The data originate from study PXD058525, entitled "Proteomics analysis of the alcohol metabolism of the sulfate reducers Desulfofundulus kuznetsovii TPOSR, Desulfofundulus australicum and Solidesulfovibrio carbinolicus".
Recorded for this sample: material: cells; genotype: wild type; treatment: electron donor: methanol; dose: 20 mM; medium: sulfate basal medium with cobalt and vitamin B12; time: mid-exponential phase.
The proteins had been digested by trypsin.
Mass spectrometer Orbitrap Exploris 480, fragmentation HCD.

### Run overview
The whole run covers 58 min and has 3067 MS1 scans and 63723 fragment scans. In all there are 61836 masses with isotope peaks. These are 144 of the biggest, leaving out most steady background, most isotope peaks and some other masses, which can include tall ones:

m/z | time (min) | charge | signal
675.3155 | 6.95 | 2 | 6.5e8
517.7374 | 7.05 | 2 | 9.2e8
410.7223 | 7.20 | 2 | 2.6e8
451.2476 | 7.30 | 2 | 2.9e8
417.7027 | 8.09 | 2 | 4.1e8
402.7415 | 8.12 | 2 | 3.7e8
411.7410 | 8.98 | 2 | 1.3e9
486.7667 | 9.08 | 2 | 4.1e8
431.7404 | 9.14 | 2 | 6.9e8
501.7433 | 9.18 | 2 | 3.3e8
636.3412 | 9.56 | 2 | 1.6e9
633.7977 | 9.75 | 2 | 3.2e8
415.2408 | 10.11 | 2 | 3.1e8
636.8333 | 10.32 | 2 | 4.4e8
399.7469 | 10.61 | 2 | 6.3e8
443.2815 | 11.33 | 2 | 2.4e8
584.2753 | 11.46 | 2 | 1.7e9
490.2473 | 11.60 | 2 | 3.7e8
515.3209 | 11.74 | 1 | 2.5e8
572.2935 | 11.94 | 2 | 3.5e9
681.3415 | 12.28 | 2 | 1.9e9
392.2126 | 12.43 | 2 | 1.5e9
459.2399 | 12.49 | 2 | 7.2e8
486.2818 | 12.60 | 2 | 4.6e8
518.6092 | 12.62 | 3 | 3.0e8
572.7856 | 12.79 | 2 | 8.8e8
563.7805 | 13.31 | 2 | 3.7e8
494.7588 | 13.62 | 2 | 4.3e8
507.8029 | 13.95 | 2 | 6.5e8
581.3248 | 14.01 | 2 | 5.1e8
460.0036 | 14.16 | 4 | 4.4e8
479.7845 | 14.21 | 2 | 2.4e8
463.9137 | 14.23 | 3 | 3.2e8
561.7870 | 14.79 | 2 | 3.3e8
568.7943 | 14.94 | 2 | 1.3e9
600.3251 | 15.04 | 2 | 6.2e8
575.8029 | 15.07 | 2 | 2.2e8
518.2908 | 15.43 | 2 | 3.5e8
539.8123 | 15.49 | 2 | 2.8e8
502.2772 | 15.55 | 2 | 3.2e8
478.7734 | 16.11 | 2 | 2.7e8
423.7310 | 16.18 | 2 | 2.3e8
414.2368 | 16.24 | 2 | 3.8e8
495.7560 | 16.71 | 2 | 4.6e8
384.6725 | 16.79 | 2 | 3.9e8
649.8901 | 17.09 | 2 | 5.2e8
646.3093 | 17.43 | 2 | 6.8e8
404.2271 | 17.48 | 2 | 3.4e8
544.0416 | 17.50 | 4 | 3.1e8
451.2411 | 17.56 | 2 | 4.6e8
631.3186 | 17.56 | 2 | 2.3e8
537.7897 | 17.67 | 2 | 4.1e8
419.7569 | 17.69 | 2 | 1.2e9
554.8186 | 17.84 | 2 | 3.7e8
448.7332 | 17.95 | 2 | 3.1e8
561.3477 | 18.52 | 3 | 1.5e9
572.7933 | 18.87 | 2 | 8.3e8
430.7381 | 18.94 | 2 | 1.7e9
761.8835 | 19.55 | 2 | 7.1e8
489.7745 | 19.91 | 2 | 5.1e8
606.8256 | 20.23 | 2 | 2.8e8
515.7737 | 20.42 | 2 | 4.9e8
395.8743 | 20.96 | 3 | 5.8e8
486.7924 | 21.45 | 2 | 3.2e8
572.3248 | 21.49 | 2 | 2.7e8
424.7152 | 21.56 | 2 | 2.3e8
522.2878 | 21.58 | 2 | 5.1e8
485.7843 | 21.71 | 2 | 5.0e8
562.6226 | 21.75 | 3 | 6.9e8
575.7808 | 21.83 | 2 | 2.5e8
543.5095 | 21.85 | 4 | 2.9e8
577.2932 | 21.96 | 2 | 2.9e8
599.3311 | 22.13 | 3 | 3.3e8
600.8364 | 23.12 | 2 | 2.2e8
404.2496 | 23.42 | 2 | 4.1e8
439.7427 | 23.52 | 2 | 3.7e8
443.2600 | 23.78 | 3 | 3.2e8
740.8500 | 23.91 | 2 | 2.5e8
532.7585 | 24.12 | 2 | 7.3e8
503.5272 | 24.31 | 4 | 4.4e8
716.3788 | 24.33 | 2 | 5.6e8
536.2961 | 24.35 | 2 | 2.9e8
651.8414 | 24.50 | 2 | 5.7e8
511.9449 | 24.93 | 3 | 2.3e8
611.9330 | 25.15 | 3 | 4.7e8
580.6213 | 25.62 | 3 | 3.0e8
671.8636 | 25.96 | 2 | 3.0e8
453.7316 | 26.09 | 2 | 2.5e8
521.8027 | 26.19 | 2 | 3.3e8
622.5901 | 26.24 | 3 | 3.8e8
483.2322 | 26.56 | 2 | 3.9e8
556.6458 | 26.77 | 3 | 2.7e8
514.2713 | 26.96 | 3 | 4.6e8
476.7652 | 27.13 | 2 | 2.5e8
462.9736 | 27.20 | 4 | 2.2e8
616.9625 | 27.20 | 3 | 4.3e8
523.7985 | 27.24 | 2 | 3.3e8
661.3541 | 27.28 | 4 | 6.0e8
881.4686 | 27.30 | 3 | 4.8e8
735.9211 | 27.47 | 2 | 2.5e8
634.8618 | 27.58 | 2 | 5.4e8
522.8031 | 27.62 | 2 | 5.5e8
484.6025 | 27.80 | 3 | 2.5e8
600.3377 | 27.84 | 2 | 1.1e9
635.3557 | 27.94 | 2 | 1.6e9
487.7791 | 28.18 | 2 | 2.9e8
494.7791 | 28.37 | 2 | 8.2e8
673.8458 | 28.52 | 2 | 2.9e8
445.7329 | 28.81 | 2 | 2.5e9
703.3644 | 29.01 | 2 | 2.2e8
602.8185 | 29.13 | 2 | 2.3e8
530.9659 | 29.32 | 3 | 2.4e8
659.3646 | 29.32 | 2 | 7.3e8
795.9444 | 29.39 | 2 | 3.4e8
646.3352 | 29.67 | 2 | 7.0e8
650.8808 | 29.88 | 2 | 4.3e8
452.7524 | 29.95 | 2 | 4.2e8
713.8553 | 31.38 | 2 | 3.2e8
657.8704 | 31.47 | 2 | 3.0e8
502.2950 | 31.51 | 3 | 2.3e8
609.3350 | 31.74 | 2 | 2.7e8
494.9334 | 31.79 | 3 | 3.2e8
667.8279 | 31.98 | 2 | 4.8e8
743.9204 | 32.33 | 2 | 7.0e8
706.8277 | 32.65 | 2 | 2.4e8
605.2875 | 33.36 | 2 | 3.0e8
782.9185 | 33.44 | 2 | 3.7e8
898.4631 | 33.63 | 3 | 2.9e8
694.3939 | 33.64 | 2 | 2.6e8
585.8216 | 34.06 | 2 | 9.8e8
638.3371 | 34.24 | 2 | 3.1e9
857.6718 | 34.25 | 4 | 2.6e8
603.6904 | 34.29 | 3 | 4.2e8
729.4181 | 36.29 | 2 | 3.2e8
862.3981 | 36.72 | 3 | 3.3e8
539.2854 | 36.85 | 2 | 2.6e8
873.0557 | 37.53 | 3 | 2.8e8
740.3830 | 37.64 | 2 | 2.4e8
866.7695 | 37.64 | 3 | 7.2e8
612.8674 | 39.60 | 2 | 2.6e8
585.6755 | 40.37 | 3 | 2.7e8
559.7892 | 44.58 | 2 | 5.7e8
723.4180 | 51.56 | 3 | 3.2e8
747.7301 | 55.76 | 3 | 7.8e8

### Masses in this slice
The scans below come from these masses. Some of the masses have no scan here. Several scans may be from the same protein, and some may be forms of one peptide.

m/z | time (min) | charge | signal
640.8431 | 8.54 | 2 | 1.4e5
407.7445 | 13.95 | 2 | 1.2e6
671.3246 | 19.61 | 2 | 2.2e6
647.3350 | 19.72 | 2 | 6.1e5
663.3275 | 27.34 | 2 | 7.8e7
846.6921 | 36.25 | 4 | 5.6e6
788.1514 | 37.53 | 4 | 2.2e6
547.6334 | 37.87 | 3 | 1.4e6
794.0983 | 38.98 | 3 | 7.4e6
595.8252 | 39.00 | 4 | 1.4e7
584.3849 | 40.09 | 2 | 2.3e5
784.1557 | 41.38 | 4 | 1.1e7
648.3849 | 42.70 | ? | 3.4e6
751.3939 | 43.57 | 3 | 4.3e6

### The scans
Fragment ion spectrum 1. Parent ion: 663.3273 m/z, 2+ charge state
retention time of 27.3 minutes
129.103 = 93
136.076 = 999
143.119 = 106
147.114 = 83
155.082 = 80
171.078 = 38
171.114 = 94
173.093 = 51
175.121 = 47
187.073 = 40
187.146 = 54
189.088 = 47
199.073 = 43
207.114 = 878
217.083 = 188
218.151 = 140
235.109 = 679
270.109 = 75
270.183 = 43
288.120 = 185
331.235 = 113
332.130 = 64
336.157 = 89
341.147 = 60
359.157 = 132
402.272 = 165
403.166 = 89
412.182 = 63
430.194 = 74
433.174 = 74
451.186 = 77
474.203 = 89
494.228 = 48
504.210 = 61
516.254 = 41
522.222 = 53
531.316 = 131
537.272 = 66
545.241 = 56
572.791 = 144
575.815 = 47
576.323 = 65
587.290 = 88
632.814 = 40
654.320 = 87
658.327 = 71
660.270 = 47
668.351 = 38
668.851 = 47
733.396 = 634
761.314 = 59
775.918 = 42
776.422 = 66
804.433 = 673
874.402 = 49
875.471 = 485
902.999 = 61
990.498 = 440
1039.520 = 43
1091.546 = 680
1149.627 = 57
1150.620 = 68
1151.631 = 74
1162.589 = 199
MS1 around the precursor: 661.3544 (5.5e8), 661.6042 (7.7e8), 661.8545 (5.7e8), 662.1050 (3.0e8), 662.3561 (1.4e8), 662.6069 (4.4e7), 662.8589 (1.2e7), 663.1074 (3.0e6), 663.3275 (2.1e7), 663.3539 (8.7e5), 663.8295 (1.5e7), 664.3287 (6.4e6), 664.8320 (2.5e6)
Rank 1: YATDAAAMEALAK [0.99]
From: Electron transfer flavoprotein subunit alpha (C3Y92_01760, A0A4P6HI49, Solidesulfovibrio carbinolicus)
Fragment matches: y1-H2O = 129.10, immonium Y = 136.08, y1 = 147.11, internal AT-H2O = 155.08, internal AT = 173.09, internal DA = 187.07, internal TD-CO = 189.09, internal TD-H2O = 199.07, a2 = 207.11, internal TD = 217.08, y2 = 218.15, b2 = 235.11, internal ATD-H2O = 270.11, internal ATD = 288.12, y3 = 331.24, internal AME = 332.13, b3 = 336.16, internal ATDA = 359.16, y4 = 402.27, internal AAME = 403.17, b4-H2O = 433.17, b4 = 451.19, a5 = 494.23, b5-H2O = 504.21, b5 = 522.22, y5 = 531.32, y11-H2O^2+ = 537.27, y12-H2O^2+ = 572.79, p-H2O^2+ = 654.32, y7 = 733.40, y8 = 804.43, y9 = 875.47, y10 = 990.50, y11 = 1091.55, y12 = 1162.59

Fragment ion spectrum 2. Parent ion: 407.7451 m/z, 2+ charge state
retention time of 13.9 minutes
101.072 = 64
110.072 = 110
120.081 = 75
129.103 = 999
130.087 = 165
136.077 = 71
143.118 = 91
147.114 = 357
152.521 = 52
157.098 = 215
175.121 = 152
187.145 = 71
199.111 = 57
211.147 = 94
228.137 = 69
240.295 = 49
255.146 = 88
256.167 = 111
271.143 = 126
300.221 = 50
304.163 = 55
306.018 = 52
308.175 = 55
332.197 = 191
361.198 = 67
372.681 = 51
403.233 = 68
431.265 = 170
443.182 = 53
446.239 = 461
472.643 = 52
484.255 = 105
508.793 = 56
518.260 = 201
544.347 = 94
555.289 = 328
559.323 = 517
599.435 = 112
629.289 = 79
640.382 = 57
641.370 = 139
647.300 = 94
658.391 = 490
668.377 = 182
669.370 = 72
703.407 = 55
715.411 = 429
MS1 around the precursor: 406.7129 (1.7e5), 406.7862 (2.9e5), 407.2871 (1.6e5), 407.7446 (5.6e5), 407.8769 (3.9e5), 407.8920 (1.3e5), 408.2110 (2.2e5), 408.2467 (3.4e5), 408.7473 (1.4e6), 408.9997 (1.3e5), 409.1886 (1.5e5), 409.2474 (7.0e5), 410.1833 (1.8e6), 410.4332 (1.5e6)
Rank 1: GVNLVGQK [0.99]
From: SAM-dependent methyltransferase (C3Y92_12805, A0A4P6HRX3, Solidesulfovibrio carbinolicus)
Fragment matches: immonium Q = 101.07, a2 = 129.10, y1-NH3 = 130.09, y1 = 147.11, b2 = 157.10, internal NL = 228.14, b3 = 271.14, y3 = 332.20, y4 = 431.27, y5 = 544.35, a7 = 640.38, y6-NH3 = 641.37, y6 = 658.39, b7 = 668.38

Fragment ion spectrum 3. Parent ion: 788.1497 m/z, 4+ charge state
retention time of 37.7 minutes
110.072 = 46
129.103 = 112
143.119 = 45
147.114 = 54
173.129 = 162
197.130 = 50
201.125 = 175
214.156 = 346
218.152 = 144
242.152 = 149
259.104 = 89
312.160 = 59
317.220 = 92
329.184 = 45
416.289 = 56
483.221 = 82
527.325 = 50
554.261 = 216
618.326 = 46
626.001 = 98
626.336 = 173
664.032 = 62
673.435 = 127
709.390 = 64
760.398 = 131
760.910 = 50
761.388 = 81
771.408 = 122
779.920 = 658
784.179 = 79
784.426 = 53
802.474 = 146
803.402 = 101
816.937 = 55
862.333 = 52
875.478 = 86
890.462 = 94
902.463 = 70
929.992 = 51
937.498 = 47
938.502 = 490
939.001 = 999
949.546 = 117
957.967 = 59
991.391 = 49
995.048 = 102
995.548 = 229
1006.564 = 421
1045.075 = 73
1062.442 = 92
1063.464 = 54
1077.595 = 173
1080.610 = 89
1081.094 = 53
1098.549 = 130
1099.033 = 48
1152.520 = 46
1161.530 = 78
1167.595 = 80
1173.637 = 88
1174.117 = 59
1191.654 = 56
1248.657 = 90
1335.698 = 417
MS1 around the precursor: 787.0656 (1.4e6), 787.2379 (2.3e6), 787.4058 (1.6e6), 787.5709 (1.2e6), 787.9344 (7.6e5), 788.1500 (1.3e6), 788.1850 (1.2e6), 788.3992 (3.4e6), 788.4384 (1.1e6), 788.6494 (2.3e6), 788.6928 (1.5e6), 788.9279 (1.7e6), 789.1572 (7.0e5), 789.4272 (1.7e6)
Rank 1: SLVDM[Oxidation]GGEGEAVLPFLTHLHQVGQTGSTPR [0.90]
From: Electron transfer flavoprotein subunit alpha (C3Y92_01760, A0A4P6HI49, Solidesulfovibrio carbinolicus)
Fragment matches: immonium H = 110.07, a2 = 173.13, b2 = 201.13, y6 = 618.33, y17^3+ = 626.00, y17^3+ isotope = 626.34, y8 = 803.40, y9 = 902.46, y17-NH3^2+ = 929.99, y17^2+ = 938.50, y17^2+ isotope = 939.00, b10 = 991.39, y18^2+ = 995.05, y18^2+ isotope = 995.55, b11 = 1062.44, b12 = 1161.53, y11 = 1167.60, b22^2+ = 1174.12
Probable co-eluting peptide: QISGNAGFEGSIVVAK/2 at m/z 788.93, with y1 = 147.11, y2 = 218.15, b2 = 242.15, y3 = 317.22, b3 = 329.18, y4 = 416.29, y8 = 802.47, y9 = 949.55, y10 = 1006.56, y11 = 1077.60, y14 = 1335.70

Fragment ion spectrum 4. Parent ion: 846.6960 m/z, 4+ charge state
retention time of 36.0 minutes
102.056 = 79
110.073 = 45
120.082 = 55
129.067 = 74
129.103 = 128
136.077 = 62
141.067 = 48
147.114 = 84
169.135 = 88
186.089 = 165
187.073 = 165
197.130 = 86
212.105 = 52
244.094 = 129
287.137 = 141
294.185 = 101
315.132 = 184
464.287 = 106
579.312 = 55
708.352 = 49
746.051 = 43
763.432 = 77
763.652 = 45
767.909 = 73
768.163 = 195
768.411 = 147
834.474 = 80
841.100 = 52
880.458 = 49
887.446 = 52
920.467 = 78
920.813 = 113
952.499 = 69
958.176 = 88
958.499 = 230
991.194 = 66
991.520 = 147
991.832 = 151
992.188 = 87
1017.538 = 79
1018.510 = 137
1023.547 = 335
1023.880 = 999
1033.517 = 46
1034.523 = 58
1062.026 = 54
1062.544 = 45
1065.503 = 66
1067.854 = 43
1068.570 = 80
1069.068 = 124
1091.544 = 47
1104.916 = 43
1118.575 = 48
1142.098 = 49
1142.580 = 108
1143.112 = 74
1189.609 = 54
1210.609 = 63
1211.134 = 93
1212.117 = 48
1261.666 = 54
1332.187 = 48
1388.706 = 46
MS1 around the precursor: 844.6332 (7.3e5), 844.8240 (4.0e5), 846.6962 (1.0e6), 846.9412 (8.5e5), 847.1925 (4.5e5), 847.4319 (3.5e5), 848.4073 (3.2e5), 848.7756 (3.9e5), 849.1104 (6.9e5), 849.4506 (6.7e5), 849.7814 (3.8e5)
Rank 1: not identified
Part of the spectrum fits: AGGEPVITHTHFTGTGTRFPNEAGLAAIDGLFK/4 at m/z 846.44, with b2 = 129.07, y1 = 147.11, b3 = 186.09, b4 = 315.13, y4 = 464.29, y5 = 579.31, y7 = 763.43, y8 = 834.47

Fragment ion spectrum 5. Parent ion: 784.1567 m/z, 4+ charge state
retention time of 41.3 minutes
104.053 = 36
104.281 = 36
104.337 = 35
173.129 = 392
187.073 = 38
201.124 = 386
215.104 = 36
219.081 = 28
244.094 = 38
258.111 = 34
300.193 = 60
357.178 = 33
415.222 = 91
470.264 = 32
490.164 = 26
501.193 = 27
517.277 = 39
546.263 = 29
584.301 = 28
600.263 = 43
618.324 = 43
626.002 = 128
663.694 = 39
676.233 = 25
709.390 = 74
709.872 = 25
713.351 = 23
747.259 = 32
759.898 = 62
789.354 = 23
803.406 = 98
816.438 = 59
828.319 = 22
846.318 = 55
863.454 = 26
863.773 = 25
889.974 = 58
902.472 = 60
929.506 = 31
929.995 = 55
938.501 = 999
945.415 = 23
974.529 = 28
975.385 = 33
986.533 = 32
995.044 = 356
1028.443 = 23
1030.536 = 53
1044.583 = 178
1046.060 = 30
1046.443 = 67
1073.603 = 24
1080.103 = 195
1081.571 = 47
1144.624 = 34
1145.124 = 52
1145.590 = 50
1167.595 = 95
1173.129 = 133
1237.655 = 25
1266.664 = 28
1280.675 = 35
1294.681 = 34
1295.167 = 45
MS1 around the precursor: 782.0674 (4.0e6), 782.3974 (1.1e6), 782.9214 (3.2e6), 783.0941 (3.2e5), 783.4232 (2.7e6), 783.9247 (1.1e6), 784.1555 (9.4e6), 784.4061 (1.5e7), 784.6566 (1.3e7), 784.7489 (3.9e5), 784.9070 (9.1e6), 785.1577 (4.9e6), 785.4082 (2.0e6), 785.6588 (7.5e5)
Relative to scan 3, the neutral mass is about 15.97 Da lighter. Shared peaks include that scan's b2, y6, y8, y9, y11, y17^2+, y17^3+ and y18^2+.
Rank 1: SLVDMGGEGEAVLPFLTHLHQVGQTGSTPR [0.99]
From: Electron transfer flavoprotein subunit alpha (C3Y92_01760, A0A4P6HI49, Solidesulfovibrio carbinolicus)
Fragment matches: immonium M = 104.05, a2 = 173.13, internal GE = 187.07, b2 = 201.12, internal VD = 215.10, internal GGE = 244.09, internal GEA = 258.11, b3 = 300.19, internal GEAV = 357.18, b4 = 415.22, y5 = 517.28, b5 = 546.26, y11^2+ = 584.30, y6 = 618.32, y17^3+ = 626.00, y18^3+ = 663.69, y14^2+ = 759.90, b8 = 789.35, y8 = 803.41, y15^2+ = 816.44, y25^3+ = 863.45, y16^2+ = 889.97, y9 = 902.47, y17-NH3^2+ = 930.00, y17^2+ = 938.50, y18-NH3^2+ = 986.53, y18^2+ = 995.04, b11-H2O = 1028.44, y10 = 1030.54, y19^2+ = 1044.58, b11 = 1046.44, y20^2+ = 1080.10, y21^2+ = 1144.62, y21^2+ isotope = 1145.12, y11 = 1167.60, y22^2+ = 1173.13, y23^2+ = 1237.66, y12 = 1280.68, y25^2+ = 1294.68

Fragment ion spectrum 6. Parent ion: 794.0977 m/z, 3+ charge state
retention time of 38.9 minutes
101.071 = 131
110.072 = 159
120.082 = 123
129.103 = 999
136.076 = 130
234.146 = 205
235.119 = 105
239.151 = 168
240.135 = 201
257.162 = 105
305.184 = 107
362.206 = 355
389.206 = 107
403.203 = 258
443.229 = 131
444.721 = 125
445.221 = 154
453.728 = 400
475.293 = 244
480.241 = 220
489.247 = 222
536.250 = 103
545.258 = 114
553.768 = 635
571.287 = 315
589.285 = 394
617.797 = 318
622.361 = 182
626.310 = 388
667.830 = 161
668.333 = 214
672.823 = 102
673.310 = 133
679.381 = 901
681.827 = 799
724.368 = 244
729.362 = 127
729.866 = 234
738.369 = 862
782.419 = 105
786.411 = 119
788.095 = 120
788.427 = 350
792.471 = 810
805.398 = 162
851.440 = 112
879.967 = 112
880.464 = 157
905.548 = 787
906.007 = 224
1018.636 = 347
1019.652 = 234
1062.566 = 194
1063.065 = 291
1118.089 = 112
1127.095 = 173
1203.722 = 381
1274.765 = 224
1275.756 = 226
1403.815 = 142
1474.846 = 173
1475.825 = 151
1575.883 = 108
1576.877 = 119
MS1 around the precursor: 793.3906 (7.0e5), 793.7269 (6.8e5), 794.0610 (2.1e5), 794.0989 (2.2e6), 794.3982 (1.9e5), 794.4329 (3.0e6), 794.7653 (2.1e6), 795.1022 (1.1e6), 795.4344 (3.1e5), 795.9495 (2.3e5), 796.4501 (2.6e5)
Rank 1: KQADGAPHTAEAGQLILGFLGASK [0.99]
From: Electron transfer flavoprotein subunit alpha (C3Y92_01760, A0A4P6HI49, Solidesulfovibrio carbinolicus)
Fragment matches: immonium Q = 101.07, immonium H = 110.07, immonium F = 120.08, y1-H2O = 129.10, y2 = 234.15, internal PH = 235.12, b2-H2O = 239.15, b2-NH3 = 240.14, b2 = 257.16, y3 = 305.18, y4 = 362.21, b8^2+ = 403.20, b4 = 443.23, b9-H2O^2+ = 444.72, b9^2+ = 453.73, y5 = 475.29, b10-H2O^2+ = 480.24, b10^2+ = 489.25, internal PHTAE = 536.25, b11-NH3^2+ = 545.26, b11^2+ = 553.77, b6 = 571.29, b12^2+ = 589.29, b13^2+ = 617.80, y6 = 622.36, b7 = 668.33, b14-H2O^2+ = 672.82, b14-NH3^2+ = 673.31, y7 = 679.38, b14^2+ = 681.83, b15-H2O^2+ = 729.36, b15-NH3^2+ = 729.87, b15^2+ = 738.37, p-H2O^3+ = 788.10, p-NH3^3+ = 788.43, y8 = 792.47, b8 = 805.40, b18^2+ = 879.97, b18^2+ isotope = 880.46, y9 = 905.55, y10 = 1018.64, y22^2+ = 1062.57, y22^2+ isotope = 1063.07, y23-NH3^2+ = 1118.09, y12 = 1203.72, y13 = 1274.77, y15 = 1474.85, y16 = 1575.88, y16 isotope = 1576.88

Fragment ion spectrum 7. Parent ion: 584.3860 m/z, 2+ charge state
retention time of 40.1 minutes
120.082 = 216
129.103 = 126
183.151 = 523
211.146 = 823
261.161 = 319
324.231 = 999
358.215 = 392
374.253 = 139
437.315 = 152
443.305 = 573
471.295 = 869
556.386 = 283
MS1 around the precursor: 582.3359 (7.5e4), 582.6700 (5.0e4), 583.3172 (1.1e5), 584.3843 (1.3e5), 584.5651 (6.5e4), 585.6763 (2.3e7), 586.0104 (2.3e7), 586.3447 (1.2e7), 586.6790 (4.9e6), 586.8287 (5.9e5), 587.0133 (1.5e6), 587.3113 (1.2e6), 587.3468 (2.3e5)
Rank 1: VVRTKLLNPK [0.55] or none of these [0.45]
From: Cobaltochelatase CobN subunit (SAMN02745218_01836, A0A1M5A912, Desulfofundulus australicus), if the peptide is right
Fragment matches: y1-H2O = 129.10, y3 = 358.22, y4 = 471.30

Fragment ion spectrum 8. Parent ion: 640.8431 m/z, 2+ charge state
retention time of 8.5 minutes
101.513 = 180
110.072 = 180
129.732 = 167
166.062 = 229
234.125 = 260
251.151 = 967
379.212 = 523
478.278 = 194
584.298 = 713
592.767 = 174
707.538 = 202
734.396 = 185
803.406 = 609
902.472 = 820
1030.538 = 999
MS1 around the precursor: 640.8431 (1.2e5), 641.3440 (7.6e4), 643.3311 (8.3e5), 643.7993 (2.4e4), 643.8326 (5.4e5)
Relative to scan 5, this peptide measures about 1852.93 Da lighter. Recurring here: that scan's y8, y9, y10 and y11^2+.
Rank 1: LHQVGQTGSTPR [0.90]
From: Electron transfer flavoprotein subunit alpha (C3Y92_01760, A0A4P6HI49, Solidesulfovibrio carbinolicus)
Fragment matches: immonium H = 110.07, b2 = 251.15, b3 = 379.21, b4 = 478.28, y11^2+ = 584.30, y8 = 803.41, y9 = 902.47, y10 = 1030.54

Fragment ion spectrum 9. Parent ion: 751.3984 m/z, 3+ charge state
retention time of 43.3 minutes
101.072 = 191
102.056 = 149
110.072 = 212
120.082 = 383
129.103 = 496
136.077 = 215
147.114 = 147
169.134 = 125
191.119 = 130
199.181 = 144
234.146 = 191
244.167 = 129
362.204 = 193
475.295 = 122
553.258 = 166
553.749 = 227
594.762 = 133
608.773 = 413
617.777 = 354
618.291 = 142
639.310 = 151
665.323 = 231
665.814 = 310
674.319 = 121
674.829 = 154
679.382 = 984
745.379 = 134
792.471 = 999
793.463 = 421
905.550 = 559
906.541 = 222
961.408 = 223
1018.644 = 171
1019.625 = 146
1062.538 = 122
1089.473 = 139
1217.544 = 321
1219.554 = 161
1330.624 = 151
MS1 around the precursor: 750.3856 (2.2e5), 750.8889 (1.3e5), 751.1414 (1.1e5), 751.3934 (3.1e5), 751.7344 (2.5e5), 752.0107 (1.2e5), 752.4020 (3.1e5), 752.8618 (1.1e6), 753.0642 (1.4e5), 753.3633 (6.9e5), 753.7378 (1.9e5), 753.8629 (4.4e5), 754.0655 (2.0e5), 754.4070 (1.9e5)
Against scan 6, the neutral mass is about 128.10 Da lighter. Recurring here: that scan's y2, y4, y5, y7, y8, y9 and y10. Moved by the same mass, divided by the ion's charge: scan 6's b13^2+ to 553.75 (b12^2+ here), b14^2+ to 617.78 (b13^2+ here), b15^2+ to 674.32 (b14^2+ here).
Rank 1: QADGAPHTAEAGQLILGFLGASK [0.90]
From: Electron transfer flavoprotein subunit alpha (C3Y92_01760, A0A4P6HI49, Solidesulfovibrio carbinolicus)
Fragment matches: a1 = 101.07, immonium E = 102.06, immonium H = 110.07, immonium F = 120.08, y1-H2O = 129.10, y1 = 147.11, y2 = 234.15, y4 = 362.20, y5 = 475.30, b12^2+ = 553.75, b13-H2O^2+ = 608.77, b13^2+ = 617.78, b14-H2O^2+ = 665.32, b14-NH3^2+ = 665.81, b14^2+ = 674.32, y7 = 679.38, p-H2O^3+ = 745.38, y8 = 792.47, y9 = 905.55, b10-NH3 = 961.41, y10 = 1018.64, b12-NH3 = 1089.47, b13-NH3 = 1217.54, b14-NH3 = 1330.62

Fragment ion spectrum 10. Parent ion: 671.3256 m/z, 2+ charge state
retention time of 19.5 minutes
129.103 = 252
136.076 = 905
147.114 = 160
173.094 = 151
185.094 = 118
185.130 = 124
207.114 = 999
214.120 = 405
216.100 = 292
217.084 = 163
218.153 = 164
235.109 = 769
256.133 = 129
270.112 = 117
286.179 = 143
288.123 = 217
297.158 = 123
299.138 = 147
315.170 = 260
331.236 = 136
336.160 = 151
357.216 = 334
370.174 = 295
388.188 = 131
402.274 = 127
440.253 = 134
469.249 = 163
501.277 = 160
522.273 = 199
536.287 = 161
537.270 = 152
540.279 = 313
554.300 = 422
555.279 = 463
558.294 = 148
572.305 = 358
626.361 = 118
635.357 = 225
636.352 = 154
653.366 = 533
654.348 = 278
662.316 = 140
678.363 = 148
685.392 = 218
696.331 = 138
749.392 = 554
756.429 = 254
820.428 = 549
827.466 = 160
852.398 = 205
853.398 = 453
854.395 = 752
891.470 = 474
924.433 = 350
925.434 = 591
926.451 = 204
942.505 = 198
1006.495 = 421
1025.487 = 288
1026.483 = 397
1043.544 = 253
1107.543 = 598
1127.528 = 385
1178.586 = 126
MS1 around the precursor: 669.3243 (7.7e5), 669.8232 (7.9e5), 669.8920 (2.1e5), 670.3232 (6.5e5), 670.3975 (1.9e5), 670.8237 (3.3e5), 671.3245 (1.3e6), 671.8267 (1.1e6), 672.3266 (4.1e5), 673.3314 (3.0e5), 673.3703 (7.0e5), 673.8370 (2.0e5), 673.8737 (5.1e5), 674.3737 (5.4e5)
Compared with scan 1, this peptide measures about 16.00 Da heavier. Shared peaks include that scan's b2, b3, y1, y2, y3 and y4. Moved by the same mass: that scan's y7 to 749.39, y8 to 820.43, y9 to 891.47, y10 to 1006.50, y11 to 1107.54.
Rank 1: YATDAAAM[Oxidation]EALAK [0.99]
From: Electron transfer flavoprotein subunit alpha (C3Y92_01760, A0A4P6HI49, Solidesulfovibrio carbinolicus)
Fragment matches: y1-H2O = 129.10, immonium Y = 136.08, y1 = 147.11, a2 = 207.11, internal AAA = 214.12, y2 = 218.15, b2 = 235.11, internal ATD-H2O = 270.11, internal ATD = 288.12, y3 = 331.24, b3 = 336.16, y4 = 402.27, p-H2O^2+ = 662.32, y6 = 678.36, y7-CH4SO = 685.39, y7 = 749.39, y8-CH4SO = 756.43, y8 = 820.43, y9-CH4SO = 827.47, y9 = 891.47, y10 = 1006.50, y11-CH4SO = 1043.54, y11 = 1107.54, y12 = 1178.59

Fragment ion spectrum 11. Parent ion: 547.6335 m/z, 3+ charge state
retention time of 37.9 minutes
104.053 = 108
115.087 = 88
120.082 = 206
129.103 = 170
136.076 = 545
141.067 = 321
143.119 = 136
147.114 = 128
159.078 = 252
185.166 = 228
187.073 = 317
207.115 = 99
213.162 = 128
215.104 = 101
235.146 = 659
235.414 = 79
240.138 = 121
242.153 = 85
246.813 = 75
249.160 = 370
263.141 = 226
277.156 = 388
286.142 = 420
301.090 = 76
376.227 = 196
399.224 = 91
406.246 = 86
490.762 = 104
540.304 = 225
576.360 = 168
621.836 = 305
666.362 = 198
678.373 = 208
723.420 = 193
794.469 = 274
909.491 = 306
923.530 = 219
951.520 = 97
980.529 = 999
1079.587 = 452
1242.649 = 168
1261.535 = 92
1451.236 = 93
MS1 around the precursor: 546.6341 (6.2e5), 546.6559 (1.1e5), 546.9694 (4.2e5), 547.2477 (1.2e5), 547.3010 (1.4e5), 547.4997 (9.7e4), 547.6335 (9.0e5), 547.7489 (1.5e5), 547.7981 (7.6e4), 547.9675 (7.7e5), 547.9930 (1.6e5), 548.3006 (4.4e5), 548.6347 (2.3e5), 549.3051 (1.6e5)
Rank 1: ADVLYVADAFAVMKK [0.99]
From: Electron transfer flavoprotein subunit alpha (C3Y92_01760, A0A4P6HI49, Solidesulfovibrio carbinolicus)
Fragment matches: immonium M = 104.05, immonium F = 120.08, y1-H2O = 129.10, immonium Y = 136.08, y1 = 147.11, a2 = 159.08, internal VL-CO = 185.17, b2 = 187.07, internal VL = 213.16, internal DV = 215.10, internal YV-CO = 235.15, internal LY-CO = 249.16, internal YV = 263.14, internal LY = 277.16, b3 = 286.14, internal VLY = 376.23, b4 = 399.22, y3 = 406.25, y9^2+ = 490.76, y10^2+ = 540.30, y5 = 576.36, y11^2+ = 621.84, y12^2+ = 678.37, y6 = 723.42, y7 = 794.47, y8 = 909.49, y9 = 980.53, y10 = 1079.59, y11 = 1242.65

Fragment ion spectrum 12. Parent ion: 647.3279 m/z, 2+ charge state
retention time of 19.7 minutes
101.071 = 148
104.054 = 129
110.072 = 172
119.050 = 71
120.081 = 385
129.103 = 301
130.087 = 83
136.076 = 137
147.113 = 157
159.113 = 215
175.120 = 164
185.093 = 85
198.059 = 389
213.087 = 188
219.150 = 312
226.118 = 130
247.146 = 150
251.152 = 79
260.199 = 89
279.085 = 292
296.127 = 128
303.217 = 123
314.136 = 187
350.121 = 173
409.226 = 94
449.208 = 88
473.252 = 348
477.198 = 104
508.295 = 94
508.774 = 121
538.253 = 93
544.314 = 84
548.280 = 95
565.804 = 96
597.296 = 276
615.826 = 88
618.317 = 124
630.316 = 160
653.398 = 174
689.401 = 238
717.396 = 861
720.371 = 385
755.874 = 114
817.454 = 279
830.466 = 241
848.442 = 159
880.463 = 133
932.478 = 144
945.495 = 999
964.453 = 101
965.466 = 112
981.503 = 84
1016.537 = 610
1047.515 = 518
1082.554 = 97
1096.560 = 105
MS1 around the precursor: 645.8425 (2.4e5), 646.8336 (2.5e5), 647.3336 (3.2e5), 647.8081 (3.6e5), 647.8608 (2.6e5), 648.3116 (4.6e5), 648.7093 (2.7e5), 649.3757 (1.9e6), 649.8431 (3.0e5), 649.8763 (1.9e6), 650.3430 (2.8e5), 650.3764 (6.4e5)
Rank 1: FVDDGAGGVTVTR [0.80] or none of these [0.20]
From: SAM-dependent methyltransferase (C3Y92_12805, A0A4P6HRX3, Solidesulfovibrio carbinolicus), if the peptide is right
Fragment matches: immonium F = 120.08, y1 = 175.12, a2 = 219.15, b2 = 247.15, y9^2+ = 409.23, a4 = 449.21, b4 = 477.20, y7 = 689.40, y9 = 817.45, y10 = 932.48, y11 = 1047.52
Probable co-eluting peptide: M[Oxidation]MAPQFQQAAR/2 at m/z 647.81, with b2 = 279.09, b3 = 350.12, y7 = 848.44, y8 = 945.50, y9 = 1016.54

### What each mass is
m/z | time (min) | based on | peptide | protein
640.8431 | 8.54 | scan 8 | LHQVGQTGSTPR | Electron transfer flavoprotein subunit alpha (A0A4P6HI49)
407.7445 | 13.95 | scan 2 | GVNLVGQK | SAM-dependent methyltransferase (A0A4P6HRX3)
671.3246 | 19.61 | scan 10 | YATDAAAM[Oxidation]EALAK | Electron transfer flavoprotein subunit alpha (A0A4P6HI49)
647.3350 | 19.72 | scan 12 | FVDDGAGGVTVTR (uncertain) | SAM-dependent methyltransferase (A0A4P6HRX3), if the peptide is right
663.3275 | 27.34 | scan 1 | YATDAAAMEALAK | Electron transfer flavoprotein subunit alpha (A0A4P6HI49)
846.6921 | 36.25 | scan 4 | unlabelled | -
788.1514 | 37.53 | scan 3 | SLVDM[Oxidation]GGEGEAVLPFLTHLHQVGQTGSTPR | Electron transfer flavoprotein subunit alpha (A0A4P6HI49)
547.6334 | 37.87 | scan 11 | ADVLYVADAFAVMKK | Electron transfer flavoprotein subunit alpha (A0A4P6HI49)
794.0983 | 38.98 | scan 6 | KQADGAPHTAEAGQLILGFLGASK | Electron transfer flavoprotein subunit alpha (A0A4P6HI49)
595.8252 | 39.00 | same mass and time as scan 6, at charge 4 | KQADGAPHTAEAGQLILGFLGASK | Electron transfer flavoprotein subunit alpha (A0A4P6HI49)
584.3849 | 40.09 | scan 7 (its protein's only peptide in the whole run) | VVRTKLLNPK (uncertain) | Cobaltochelatase CobN subunit (A0A1M5A912), if the peptide is right (rests on one peptide)
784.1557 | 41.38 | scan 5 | SLVDMGGEGEAVLPFLTHLHQVGQTGSTPR | Electron transfer flavoprotein subunit alpha (A0A4P6HI49)
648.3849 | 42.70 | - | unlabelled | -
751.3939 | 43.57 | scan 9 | QADGAPHTAEAGQLILGFLGASK | Electron transfer flavoprotein subunit alpha (A0A4P6HI49)

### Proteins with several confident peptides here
- Scans 1, 3, 5, 6, 8, 9, 10 and 11: 6 peptides of Electron transfer flavoprotein subunit alpha (C3Y92_01760, A0A4P6HI49, Solidesulfovibrio carbinolicus). These scans cover residues 73-85, 218-241, 249-278 and 319-333 of its 339 residues.